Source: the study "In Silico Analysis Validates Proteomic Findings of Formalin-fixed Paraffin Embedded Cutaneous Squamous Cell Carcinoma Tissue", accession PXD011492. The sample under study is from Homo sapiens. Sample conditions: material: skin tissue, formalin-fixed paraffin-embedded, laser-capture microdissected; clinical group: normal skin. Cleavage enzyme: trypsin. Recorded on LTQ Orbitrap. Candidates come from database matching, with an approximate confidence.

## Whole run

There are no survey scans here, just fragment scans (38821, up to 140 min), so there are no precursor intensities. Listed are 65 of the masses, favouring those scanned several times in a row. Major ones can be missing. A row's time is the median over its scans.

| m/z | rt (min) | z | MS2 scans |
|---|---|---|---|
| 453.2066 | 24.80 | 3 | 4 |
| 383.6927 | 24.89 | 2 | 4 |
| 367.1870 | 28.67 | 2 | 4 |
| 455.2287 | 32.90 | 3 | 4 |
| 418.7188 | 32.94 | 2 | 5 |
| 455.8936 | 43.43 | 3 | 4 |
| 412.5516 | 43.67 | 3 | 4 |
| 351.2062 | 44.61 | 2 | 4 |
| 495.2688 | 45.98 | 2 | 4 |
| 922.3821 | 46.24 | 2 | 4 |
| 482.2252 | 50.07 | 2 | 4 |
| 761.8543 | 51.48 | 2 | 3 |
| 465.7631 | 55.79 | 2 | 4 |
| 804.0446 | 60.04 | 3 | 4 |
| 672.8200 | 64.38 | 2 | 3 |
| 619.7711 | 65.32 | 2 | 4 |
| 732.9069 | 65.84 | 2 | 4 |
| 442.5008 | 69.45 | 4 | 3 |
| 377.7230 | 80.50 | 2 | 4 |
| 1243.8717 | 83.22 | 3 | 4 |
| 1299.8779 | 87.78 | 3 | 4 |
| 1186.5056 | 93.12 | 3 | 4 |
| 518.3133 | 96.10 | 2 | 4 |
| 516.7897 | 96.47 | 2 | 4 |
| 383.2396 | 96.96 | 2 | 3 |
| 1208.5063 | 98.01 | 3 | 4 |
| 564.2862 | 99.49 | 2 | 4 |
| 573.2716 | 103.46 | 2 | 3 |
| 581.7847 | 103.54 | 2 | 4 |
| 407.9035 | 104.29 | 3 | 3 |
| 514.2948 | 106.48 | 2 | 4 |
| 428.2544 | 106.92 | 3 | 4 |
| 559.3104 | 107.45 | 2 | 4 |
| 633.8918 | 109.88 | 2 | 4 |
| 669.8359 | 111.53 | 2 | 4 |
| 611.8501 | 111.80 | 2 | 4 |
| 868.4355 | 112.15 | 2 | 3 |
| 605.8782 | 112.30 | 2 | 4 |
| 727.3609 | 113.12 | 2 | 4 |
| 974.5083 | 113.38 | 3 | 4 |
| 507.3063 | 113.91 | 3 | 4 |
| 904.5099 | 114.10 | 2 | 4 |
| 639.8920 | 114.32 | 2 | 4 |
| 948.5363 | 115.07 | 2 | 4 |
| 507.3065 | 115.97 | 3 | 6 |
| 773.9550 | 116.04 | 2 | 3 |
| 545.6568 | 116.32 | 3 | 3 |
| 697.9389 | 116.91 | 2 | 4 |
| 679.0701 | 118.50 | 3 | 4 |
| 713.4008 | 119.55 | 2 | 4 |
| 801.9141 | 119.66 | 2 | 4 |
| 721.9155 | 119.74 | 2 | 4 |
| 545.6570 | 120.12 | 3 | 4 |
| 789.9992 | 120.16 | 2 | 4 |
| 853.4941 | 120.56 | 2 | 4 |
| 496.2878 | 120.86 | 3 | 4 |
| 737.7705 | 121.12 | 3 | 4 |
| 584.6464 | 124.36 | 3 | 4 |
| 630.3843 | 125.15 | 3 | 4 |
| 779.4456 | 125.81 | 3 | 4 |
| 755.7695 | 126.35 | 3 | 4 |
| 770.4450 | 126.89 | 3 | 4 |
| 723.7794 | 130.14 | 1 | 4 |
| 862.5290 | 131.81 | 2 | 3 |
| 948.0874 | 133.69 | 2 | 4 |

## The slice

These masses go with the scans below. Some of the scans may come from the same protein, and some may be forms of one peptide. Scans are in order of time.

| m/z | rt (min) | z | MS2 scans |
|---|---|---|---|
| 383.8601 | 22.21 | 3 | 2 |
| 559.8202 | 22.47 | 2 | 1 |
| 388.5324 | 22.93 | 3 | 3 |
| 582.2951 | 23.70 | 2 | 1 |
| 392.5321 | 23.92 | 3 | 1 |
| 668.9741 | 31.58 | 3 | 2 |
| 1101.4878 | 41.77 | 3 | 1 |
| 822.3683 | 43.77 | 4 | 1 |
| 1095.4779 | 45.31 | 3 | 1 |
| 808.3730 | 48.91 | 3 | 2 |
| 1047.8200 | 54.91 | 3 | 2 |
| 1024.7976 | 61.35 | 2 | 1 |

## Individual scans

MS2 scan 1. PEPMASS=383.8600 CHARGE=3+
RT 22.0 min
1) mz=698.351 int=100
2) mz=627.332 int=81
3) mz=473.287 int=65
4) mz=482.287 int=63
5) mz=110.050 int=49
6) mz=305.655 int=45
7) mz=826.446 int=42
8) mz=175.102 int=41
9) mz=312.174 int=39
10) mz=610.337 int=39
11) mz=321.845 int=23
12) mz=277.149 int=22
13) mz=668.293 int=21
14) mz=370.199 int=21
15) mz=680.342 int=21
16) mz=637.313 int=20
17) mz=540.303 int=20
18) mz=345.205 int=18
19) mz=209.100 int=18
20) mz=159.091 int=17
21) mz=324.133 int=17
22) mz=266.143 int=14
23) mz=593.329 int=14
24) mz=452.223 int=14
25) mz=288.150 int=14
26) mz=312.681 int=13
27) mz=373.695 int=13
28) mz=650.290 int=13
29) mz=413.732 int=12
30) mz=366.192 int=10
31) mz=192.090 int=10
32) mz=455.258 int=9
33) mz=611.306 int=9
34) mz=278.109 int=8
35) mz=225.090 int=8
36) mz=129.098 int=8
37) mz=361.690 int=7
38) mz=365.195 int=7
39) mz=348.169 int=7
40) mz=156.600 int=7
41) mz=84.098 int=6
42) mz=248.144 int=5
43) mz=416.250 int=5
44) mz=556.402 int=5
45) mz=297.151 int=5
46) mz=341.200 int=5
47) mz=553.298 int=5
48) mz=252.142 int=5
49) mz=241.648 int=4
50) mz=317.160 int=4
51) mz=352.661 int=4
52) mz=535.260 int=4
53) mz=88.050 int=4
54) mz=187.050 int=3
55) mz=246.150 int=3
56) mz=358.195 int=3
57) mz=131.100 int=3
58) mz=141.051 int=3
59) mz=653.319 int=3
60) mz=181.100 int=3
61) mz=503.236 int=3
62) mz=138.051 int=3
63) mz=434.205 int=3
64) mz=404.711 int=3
Fragment annotation: 312.174 is y2; 482.287 is y4; 241.648 is y4++; 698.351 is y6; 826.446 is y7; 413.732 is y7++; 324.133 is b3; 452.223 is b4; 668.293 is b6; 366.192 is y3-NH3; 680.342 is y6-H2O; 650.290 is b6-H2O
Sequences that fit:
1) DAHKSEVAHR (prob. 80%)
Protein: Albumin (ALB, P02768), if the peptide is right

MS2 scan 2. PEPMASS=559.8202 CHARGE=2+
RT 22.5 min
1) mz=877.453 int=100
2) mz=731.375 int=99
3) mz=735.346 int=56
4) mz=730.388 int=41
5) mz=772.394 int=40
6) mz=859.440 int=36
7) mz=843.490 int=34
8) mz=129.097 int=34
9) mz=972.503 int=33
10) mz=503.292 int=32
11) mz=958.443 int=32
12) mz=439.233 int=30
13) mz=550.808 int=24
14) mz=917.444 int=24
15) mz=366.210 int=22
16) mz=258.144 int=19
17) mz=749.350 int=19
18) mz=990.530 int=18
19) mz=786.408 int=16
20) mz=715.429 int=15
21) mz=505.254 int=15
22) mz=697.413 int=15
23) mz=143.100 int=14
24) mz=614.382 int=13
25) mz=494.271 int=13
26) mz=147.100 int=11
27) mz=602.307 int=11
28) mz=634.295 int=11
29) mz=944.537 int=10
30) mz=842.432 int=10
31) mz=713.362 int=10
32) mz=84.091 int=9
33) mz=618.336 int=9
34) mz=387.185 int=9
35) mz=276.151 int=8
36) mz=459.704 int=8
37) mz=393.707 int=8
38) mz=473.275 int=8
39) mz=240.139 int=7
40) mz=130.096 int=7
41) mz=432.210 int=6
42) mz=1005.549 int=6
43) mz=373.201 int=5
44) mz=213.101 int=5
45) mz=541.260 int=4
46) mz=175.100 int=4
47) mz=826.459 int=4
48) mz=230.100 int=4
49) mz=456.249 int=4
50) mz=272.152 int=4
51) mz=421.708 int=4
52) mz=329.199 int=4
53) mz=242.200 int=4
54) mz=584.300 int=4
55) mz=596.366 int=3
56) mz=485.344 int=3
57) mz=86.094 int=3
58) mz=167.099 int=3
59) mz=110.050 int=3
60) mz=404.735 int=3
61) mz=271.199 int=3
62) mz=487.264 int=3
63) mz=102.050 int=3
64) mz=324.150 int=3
Fragment annotation: 276.151 is y2; 505.254 is y4; 634.295 is y5; 735.346 is y6; 877.453 is y7; 439.233 is y7++; 1005.549 is y8; 503.292 is y8++; 485.344 is b4; 614.382 is b5; 715.429 is b6; 843.490 is b7; 258.144 is y2-H2O; 387.185 is y3-NH3; 859.440 is y7-H2O; 494.271 is y8-H2O++; 596.366 is b5-H2O; 697.413 is b6-H2O; 826.459 is b7-NH3; 550.808 is parent-H2O++; 86.094 is Imm-L/I
Sequences that fit:
1) LKK(me)TETQEK (prob. 90%)
Protein: Thymosin beta-4 (TMSB4X, P62328) (or a close relative)

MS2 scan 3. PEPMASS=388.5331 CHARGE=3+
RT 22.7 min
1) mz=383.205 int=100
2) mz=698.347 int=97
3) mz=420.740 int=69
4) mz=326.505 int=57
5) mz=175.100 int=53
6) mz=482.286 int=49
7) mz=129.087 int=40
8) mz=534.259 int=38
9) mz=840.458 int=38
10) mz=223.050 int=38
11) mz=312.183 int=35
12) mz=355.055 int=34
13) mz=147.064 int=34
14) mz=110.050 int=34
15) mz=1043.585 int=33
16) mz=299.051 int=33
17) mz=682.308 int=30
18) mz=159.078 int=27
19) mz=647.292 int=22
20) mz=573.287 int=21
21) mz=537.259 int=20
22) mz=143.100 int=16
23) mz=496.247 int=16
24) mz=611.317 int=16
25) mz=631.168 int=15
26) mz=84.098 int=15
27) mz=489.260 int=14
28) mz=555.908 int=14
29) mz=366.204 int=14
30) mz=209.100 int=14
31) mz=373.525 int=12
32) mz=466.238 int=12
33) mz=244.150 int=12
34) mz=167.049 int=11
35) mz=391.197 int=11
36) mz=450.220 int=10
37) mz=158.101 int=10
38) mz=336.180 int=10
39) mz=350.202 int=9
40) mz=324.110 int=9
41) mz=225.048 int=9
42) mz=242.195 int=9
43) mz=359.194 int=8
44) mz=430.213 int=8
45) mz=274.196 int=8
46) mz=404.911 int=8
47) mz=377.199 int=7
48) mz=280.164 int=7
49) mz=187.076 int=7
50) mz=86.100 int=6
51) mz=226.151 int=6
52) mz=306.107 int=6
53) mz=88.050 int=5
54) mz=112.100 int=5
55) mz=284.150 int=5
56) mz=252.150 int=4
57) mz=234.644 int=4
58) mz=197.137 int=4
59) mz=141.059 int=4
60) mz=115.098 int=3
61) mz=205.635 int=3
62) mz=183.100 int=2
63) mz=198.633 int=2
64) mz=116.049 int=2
Fragment annotation: 312.183 is y2; 383.205 is y3; 482.286 is y4; 611.317 is y5; 698.347 is y6; 840.458 is y7; 420.740 is y7++; 489.260 is y8++; 466.238 is b4; 682.308 is b6; 391.197 is b7++; 159.078 is a2; 496.247 is int. HK(me)SE
Sequences that fit:
1) DAHK(me)SEVAHR (prob. 90%)
Protein: Albumin (ALB, P02768)

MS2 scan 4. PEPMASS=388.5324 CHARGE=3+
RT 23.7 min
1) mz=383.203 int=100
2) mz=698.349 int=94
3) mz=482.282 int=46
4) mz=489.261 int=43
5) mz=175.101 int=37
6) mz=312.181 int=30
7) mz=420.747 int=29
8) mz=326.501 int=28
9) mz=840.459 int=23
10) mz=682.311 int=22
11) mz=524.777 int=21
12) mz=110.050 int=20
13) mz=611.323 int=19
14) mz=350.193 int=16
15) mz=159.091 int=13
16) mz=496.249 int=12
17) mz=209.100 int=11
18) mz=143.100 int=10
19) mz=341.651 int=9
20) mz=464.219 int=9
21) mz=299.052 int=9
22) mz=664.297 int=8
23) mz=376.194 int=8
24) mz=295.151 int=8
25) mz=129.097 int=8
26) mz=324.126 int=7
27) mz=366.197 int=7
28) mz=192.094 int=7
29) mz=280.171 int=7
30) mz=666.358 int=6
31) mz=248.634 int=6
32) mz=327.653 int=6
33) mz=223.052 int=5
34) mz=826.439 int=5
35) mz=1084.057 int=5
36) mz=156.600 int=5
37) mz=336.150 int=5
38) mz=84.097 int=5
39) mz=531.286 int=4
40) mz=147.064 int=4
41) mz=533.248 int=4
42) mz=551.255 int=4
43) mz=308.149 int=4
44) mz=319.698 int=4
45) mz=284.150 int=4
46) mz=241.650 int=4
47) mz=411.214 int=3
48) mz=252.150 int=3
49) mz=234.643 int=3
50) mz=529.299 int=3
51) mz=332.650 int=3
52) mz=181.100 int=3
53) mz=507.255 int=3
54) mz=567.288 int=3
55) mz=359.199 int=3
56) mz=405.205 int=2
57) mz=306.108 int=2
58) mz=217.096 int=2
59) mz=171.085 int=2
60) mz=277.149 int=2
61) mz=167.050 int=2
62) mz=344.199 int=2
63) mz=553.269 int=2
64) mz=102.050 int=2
Same precursor as scan 3. The peaks in common include scan 3's b6, y2, y4, y5, y6, y7 and y8++.
Fragment annotation: 312.181 is y2; 482.282 is y4; 241.650 is y4++; 611.323 is y5; 698.349 is y6; 840.459 is y7; 489.261 is y8++; 524.777 is y9++; 350.193 is y9+++; 324.126 is b3; 553.269 is b5; 682.311 is b6; 295.151 is y2-NH3; 664.297 is b6-H2O; 332.650 is b6-H2O++; 209.100 is int. AH; 496.249 is int. HK(me)SE
Sequences that fit:
1) DAHK(me)SEVAHR (prob. 90%)
Protein: Albumin (ALB, P02768)

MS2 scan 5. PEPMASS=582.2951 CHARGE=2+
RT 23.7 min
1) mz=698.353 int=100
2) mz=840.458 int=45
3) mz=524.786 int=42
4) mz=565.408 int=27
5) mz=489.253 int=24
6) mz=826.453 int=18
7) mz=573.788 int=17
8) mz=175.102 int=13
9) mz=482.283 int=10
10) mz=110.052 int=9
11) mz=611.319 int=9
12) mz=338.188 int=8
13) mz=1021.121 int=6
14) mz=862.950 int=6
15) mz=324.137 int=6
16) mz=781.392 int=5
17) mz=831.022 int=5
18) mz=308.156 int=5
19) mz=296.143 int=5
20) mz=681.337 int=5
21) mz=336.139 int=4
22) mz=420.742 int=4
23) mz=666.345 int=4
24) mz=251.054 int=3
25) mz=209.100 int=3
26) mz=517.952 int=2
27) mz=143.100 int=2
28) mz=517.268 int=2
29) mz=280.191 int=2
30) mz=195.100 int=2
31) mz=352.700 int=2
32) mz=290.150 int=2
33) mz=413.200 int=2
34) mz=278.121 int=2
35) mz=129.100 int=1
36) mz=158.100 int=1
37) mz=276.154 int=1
Same neutral mass as scan 4, in a different charge state and at about the same time. Recurring here: that scan's y4, y5, y6, y7 and y9++.
Fragment annotation: 482.283 is y4; 611.319 is y5; 698.353 is y6; 840.458 is y7; 420.742 is y7++; 524.786 is y9++; 781.392 is b7; 681.337 is y6-NH3; 573.788 is parent-NH3++
Sequences that fit:
1) DAHK(me)SEVAHR (prob. 85%)
Protein: Albumin (ALB, P02768)

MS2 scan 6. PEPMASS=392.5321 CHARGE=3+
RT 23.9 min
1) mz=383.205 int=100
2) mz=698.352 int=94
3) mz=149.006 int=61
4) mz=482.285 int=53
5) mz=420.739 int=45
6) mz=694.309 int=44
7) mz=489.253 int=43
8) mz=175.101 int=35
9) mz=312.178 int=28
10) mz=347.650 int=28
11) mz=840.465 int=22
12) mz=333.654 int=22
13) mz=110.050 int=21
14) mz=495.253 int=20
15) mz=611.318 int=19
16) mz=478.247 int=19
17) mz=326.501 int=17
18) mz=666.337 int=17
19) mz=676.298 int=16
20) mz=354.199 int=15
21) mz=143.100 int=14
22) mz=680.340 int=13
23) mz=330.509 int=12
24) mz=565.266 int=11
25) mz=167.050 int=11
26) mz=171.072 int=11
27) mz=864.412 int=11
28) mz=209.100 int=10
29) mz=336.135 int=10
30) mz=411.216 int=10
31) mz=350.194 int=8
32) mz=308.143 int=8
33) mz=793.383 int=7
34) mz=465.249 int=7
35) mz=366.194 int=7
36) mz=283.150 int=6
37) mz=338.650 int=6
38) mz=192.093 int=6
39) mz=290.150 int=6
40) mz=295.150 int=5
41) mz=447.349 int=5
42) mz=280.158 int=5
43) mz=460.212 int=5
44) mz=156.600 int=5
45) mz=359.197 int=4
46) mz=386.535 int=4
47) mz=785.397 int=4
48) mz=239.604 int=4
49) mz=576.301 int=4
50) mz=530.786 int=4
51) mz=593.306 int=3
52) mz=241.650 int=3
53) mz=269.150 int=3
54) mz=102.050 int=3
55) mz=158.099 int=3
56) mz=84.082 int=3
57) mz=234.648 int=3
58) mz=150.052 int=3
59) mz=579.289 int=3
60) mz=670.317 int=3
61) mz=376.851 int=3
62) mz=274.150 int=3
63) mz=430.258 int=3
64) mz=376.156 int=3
Compared with scan 3, the neutral mass is about 12.00 Da heavier. Shared peaks include scan 3's y2, y4, y5 and y6. Shifted by that mass: that scan's b4 to 478.247, b6 to 694.309.
Fragment annotation: 312.178 is y2; 482.285 is y4; 241.650 is y4++; 611.318 is y5; 698.352 is y6; 478.247 is b4; 565.266 is b5; 694.309 is b6; 793.383 is b7; 864.412 is b8; 295.150 is y2-NH3; 366.194 is y3-NH3; 465.249 is y4-NH3; 593.306 is y5-H2O; 680.340 is y6-H2O; 676.298 is b6-H2O; 338.650 is b6-H2O++; 386.535 is parent-H2O+++
Sequences that fit:
1) (+26)-DAHKSEVAHR (prob. 85%)
Protein: Albumin (ALB, P02768)

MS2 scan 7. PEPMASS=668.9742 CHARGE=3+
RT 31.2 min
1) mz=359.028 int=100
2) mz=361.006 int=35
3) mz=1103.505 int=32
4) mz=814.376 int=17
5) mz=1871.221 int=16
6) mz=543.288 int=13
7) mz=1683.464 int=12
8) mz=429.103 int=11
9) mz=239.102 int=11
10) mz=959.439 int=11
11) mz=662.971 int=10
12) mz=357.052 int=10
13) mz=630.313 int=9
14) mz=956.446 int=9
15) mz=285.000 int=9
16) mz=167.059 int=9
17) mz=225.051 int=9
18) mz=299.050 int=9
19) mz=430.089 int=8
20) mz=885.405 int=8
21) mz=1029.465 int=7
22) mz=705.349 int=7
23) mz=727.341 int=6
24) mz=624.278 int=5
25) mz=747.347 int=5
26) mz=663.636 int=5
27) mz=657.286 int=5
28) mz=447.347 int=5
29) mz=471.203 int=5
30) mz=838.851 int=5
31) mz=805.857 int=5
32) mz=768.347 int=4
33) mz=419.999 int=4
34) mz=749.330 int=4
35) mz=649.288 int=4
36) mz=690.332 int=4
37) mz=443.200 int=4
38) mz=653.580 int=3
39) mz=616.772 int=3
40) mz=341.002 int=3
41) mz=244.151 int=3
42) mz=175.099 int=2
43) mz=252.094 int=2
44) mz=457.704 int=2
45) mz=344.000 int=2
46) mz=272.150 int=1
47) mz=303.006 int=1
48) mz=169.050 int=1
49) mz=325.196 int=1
Fragment annotation: 543.288 is y5; 272.150 is y5++; 630.313 is y6; 649.288 is y13++; 959.439 is b9; 1103.505 is b11; 624.278 is b13++; 690.332 is b7-H2O; 885.405 is b8-NH3; 443.200 is b8-NH3++; 1029.465 is b10-NH3; 662.971 is parent-H2O+++
Sequences that fit:
1) QSLGHGQH(cam)GSGSGQSPSPSR (prob. 30%)
2) (cam)-QSLGHGQHGSGSGQSPSPSR (prob. 5%)
The peaks do not settle the modification site.
Protein: Hornerin (HRNR, Q86YZ3), if the peptide is right

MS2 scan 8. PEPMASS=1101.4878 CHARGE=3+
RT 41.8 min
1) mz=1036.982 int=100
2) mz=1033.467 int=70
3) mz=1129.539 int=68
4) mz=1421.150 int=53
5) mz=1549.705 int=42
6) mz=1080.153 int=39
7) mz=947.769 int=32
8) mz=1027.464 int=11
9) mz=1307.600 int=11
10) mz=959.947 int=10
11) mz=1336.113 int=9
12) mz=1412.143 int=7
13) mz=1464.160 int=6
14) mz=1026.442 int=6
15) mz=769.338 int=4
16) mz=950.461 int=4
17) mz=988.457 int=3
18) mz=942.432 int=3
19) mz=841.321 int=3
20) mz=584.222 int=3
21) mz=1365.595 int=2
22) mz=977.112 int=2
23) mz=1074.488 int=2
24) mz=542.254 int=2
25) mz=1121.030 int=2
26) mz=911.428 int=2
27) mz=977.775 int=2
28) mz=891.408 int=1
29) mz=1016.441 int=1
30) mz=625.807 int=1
Fragment annotation: 950.461 is y10; 625.807 is y13++; 911.428 is y19++; 959.947 is y20++; 988.457 is y21++; 1036.982 is y22++; 1129.539 is y24++; 1307.600 is y28++; 1336.113 is y29++; 1421.150 is y31++; 1549.705 is y34++; 1033.467 is y34+++; 1121.030 is y24-NH3++; 1412.143 is y31-H2O++; 1080.153 is parent-CH4SO+++; 542.254 is int. PGSDGK
Sequences that fit:
1) GM(ox)P(ox)GSP(ox)GGPGSDGKPGPP(ox)GSQGESGRP(ox)GPP(ox)GPSGPR (prob. 30%)
Protein: Collagen alpha-1(III) chain (COL3A1, P02461), if the peptide is right

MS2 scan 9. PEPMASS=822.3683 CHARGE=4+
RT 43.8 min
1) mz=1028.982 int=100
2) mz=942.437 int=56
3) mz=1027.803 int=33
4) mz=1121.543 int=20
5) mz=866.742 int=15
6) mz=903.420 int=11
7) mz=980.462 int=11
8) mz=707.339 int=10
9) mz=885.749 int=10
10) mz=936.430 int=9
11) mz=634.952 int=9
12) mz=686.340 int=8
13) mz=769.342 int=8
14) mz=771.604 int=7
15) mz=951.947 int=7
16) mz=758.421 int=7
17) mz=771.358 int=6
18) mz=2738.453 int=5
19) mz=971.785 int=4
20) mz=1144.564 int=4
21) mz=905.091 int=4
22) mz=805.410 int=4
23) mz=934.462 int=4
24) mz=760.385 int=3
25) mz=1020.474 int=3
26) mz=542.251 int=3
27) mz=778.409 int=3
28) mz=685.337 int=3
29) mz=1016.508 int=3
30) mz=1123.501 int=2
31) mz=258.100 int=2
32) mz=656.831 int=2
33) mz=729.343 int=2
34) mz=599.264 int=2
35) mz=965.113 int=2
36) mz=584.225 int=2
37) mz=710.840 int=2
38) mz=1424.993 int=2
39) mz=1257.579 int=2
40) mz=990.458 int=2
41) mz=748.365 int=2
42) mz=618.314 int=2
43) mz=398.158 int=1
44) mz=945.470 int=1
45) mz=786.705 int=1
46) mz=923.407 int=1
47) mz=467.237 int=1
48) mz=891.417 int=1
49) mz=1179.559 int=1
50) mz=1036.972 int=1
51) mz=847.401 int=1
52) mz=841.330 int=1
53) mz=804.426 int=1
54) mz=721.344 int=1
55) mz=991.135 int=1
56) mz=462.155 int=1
Fragment annotation: 934.462 is y10; 710.840 is y15++; 903.420 is y19++; 951.947 is y20++; 980.462 is y21++; 1028.982 is y22++; 1121.543 is y24++; 1020.474 is y22-NH3++
Sequences that fit:
1) GMP(ox)GSP(ox)GGP(ox)GSDGKPGPP(ox)GSQGESGRP(ox)GPPGPSGPR (prob. 10%)
2) GM(ox)P(ox)GSP(ox)GGPGSDGKPGPP(ox)GSQGESGRPGPP(ox)GPSGPR (prob. 10%)
3) GM(ox)P(ox)GSP(ox)GGPGSDGKPGPP(ox)GSQGESGRP(ox)GPPGPSGPR (prob. 5%)
4) GM(ox)P(ox)GSPGGP(ox)GSDGKPGPP(ox)GSQGESGRP(ox)GPPGPSGPR (prob. 5%)
The peaks do not settle the modification site.
Protein: Collagen alpha-1(III) chain (COL3A1, P02461), if the peptide is right

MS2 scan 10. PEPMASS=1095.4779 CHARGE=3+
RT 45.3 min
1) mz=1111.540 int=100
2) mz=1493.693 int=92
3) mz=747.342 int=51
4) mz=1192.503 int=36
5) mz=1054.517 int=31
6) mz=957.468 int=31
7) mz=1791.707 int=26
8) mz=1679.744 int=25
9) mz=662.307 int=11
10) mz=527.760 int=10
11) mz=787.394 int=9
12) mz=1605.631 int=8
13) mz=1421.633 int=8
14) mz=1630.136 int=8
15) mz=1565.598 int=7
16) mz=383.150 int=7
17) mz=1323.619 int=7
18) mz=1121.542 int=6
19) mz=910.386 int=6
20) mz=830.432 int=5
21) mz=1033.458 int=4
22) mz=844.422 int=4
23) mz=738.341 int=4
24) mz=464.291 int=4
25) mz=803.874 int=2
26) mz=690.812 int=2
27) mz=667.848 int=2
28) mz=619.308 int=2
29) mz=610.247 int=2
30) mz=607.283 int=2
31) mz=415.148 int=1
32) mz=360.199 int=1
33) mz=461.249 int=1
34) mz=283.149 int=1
Fragment annotation: 360.199 is y3; 461.249 is y4; 619.308 is y6; 787.394 is y8; 844.422 is y9; 957.468 is y10; 1054.517 is y11; 527.760 is y11++; 1111.540 is y12; 1323.619 is y14; 662.307 is y14++; 690.812 is y15++; 1493.693 is y16; 747.342 is y16++; 607.283 is b8; 1192.503 is b14; 1791.707 is b20; 738.341 is y16-H2O++; 383.150 is int. P(ox)GPD
Sequences that fit:
1) GPAGPP(ox)GGP(ox)GDKGDP(ox)GEDGQP(ox)GPDGPP(ox)GPAGTTGQR (prob. 35%)
Protein: Collagen alpha-2(V) chain (COL5A2, P05997), if the peptide is right

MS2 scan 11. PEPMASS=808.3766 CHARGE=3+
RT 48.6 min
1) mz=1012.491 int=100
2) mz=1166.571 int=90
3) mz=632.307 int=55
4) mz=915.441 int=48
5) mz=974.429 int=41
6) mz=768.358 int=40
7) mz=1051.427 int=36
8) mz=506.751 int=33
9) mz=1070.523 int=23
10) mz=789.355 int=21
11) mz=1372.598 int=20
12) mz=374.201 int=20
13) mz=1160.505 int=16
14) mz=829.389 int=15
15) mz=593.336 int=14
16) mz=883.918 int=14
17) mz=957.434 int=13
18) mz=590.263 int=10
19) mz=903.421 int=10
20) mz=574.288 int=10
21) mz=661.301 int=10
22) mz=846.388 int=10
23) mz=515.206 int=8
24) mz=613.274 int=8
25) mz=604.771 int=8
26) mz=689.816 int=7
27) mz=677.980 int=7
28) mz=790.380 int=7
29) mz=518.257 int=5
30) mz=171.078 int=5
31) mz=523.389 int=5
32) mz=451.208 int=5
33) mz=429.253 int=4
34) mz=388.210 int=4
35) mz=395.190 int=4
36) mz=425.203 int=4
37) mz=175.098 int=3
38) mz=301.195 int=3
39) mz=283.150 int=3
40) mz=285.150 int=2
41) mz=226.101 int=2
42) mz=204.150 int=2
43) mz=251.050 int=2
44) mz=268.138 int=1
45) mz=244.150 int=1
Fragment annotation: 374.201 is y4; 518.257 is y6; 632.307 is y7; 915.441 is y10; 1012.491 is y11; 506.751 is y11++; 1166.571 is y13; 1160.505 is b13; 883.918 is y20-H2O++; 957.434 is b11-H2O; 590.263 is int. P(ox)GPQGH
Sequences that fit:
1) GEP(ox)GPQGHAGAQGPPGPP(ox)GINGSP(ox)GGK (prob. 35%)
Protein: Collagen alpha-1(III) chain (COL3A1, P02461), if the peptide is right

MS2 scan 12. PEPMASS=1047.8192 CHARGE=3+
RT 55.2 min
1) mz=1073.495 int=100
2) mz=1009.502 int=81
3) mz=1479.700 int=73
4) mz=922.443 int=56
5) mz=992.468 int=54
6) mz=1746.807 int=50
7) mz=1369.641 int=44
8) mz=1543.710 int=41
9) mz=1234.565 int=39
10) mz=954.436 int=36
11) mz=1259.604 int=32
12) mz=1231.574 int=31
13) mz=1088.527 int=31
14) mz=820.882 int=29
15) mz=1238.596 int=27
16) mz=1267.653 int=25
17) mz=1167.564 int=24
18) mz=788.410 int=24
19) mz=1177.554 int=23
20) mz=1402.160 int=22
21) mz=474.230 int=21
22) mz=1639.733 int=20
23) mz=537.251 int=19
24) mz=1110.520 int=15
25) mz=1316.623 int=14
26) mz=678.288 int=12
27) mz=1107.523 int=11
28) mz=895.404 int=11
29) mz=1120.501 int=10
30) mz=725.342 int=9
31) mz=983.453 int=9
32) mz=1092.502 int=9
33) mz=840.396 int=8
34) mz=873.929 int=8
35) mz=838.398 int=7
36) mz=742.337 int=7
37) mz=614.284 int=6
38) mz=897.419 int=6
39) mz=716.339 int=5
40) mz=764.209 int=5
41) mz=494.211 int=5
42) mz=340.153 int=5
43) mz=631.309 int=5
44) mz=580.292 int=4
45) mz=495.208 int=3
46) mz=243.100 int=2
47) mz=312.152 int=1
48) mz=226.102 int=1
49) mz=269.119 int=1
Fragment annotation: 474.230 is y4; 678.288 is y6; 1073.495 is y10; 537.251 is y10++; 1231.574 is y12; 1543.710 is y16; 820.882 is y17++; 954.436 is y20++; 1316.623 is y29++; 1177.554 is b15; 1234.565 is b16; 614.284 is y6-CH4SO; 1009.502 is y10-CH4SO; 1167.564 is y12-CH4SO; 840.396 is y18-H2O++; 922.443 is y20-CH4SO++; 1259.604 is y28-NH3++; 1088.527 is b14-H2O; 742.337 is b19-H2O++
Sequences that fit:
1) GGAGPP(ox)GPEGGKGAAGP(ox)PGPP(ox)GAAGTPGLQGM(ox)P(ox)GER (prob. 25%)
2) GGAGP(ox)PGPEGGKGAAGPP(ox)GPP(ox)GAAGTPGLQGM(ox)P(ox)GER (prob. 15%)
The peaks do not settle the modification site.
Protein: Collagen alpha-1(III) chain (COL3A1, P02461), if the peptide is right

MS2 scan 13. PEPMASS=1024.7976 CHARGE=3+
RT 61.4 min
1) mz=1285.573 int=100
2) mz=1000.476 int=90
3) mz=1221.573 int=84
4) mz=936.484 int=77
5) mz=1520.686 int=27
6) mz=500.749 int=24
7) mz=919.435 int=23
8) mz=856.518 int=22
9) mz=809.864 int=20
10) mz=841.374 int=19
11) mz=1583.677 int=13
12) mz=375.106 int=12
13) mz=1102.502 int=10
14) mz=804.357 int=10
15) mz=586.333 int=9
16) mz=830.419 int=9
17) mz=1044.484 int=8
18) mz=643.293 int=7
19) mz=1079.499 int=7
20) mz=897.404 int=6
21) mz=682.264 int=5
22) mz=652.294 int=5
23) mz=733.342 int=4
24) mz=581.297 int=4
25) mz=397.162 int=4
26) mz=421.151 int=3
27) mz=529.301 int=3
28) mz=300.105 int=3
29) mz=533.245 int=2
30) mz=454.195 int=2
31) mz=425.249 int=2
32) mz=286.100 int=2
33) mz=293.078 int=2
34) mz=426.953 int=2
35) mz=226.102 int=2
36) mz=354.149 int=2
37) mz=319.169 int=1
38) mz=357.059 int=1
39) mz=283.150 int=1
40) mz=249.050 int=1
Fragment annotation: 319.169 is y3; 529.301 is y5; 586.333 is y6; 830.419 is y8; 1000.476 is y10; 500.749 is y10++; 1285.573 is y13; 643.293 is y13++; 841.374 is y17++; 581.297 is b6; 1079.499 is b12; 936.484 is y10-CH4SO; 1221.573 is y13-CH4SO; 1520.686 is y16-CH4SO; 286.100 is int. P(ox)GD
Sequences that fit:
1) GPQGLQGQQGGAGPTGPP(ox)GEP(ox)GDP(ox)GPM(ox)GPIGSR (prob. 30%)
2) GPQGLQGQQGGAGPTGPP(ox)GEP(ox)GDP(ox)GP(ox)MGPIGSR (prob. 10%)
The peaks do not settle the modification site.
Protein: Collagen alpha-2(V) chain (COL5A2, P05997), if the peptide is right

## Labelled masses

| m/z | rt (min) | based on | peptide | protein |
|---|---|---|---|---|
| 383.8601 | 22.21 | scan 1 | DAHKSEVAHR (uncertain) | ALB, if the peptide is right |
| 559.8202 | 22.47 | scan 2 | LKK(me)TETQEK | TMSB4X (or a close relative) |
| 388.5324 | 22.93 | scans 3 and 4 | DAHK(me)SEVAHR | ALB |
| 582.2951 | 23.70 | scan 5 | DAHK(me)SEVAHR | ALB |
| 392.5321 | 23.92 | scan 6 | (+26)-DAHKSEVAHR | ALB |
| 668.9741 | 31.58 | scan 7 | QSLGHGQH(cam)GSGSGQSPSPSR (only a guess) | HRNR, if the peptide is right |
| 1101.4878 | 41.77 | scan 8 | GM(ox)P(ox)GSP(ox)GGPGSDGKPGPP(ox)GSQGESGRP(ox)GPP(ox)GPSGPR (only a guess) | COL3A1, if the peptide is right |
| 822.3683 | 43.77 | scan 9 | GMP(ox)GSP(ox)GGP(ox)GSDGKPGPP(ox)GSQGESGRP(ox)GPPGPSGPR (only a guess) | COL3A1, if the peptide is right |
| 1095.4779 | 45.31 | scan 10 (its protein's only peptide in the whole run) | GPAGPP(ox)GGP(ox)GDKGDP(ox)GEDGQP(ox)GPDGPP(ox)GPAGTTGQR (only a guess) | COL5A2, if the peptide is right (rests on one peptide) |
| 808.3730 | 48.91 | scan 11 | GEP(ox)GPQGHAGAQGPPGPP(ox)GINGSP(ox)GGK (only a guess) | COL3A1, if the peptide is right |
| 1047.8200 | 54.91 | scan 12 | GGAGPP(ox)GPEGGKGAAGP(ox)PGPP(ox)GAAGTPGLQGM(ox)P(ox)GER (only a guess) | COL3A1, if the peptide is right |
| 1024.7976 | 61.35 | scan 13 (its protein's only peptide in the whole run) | GPQGLQGQQGGAGPTGPP(ox)GEP(ox)GDP(ox)GPM(ox)GPIGSR (only a guess) | COL5A2, if the peptide is right (rests on one peptide) |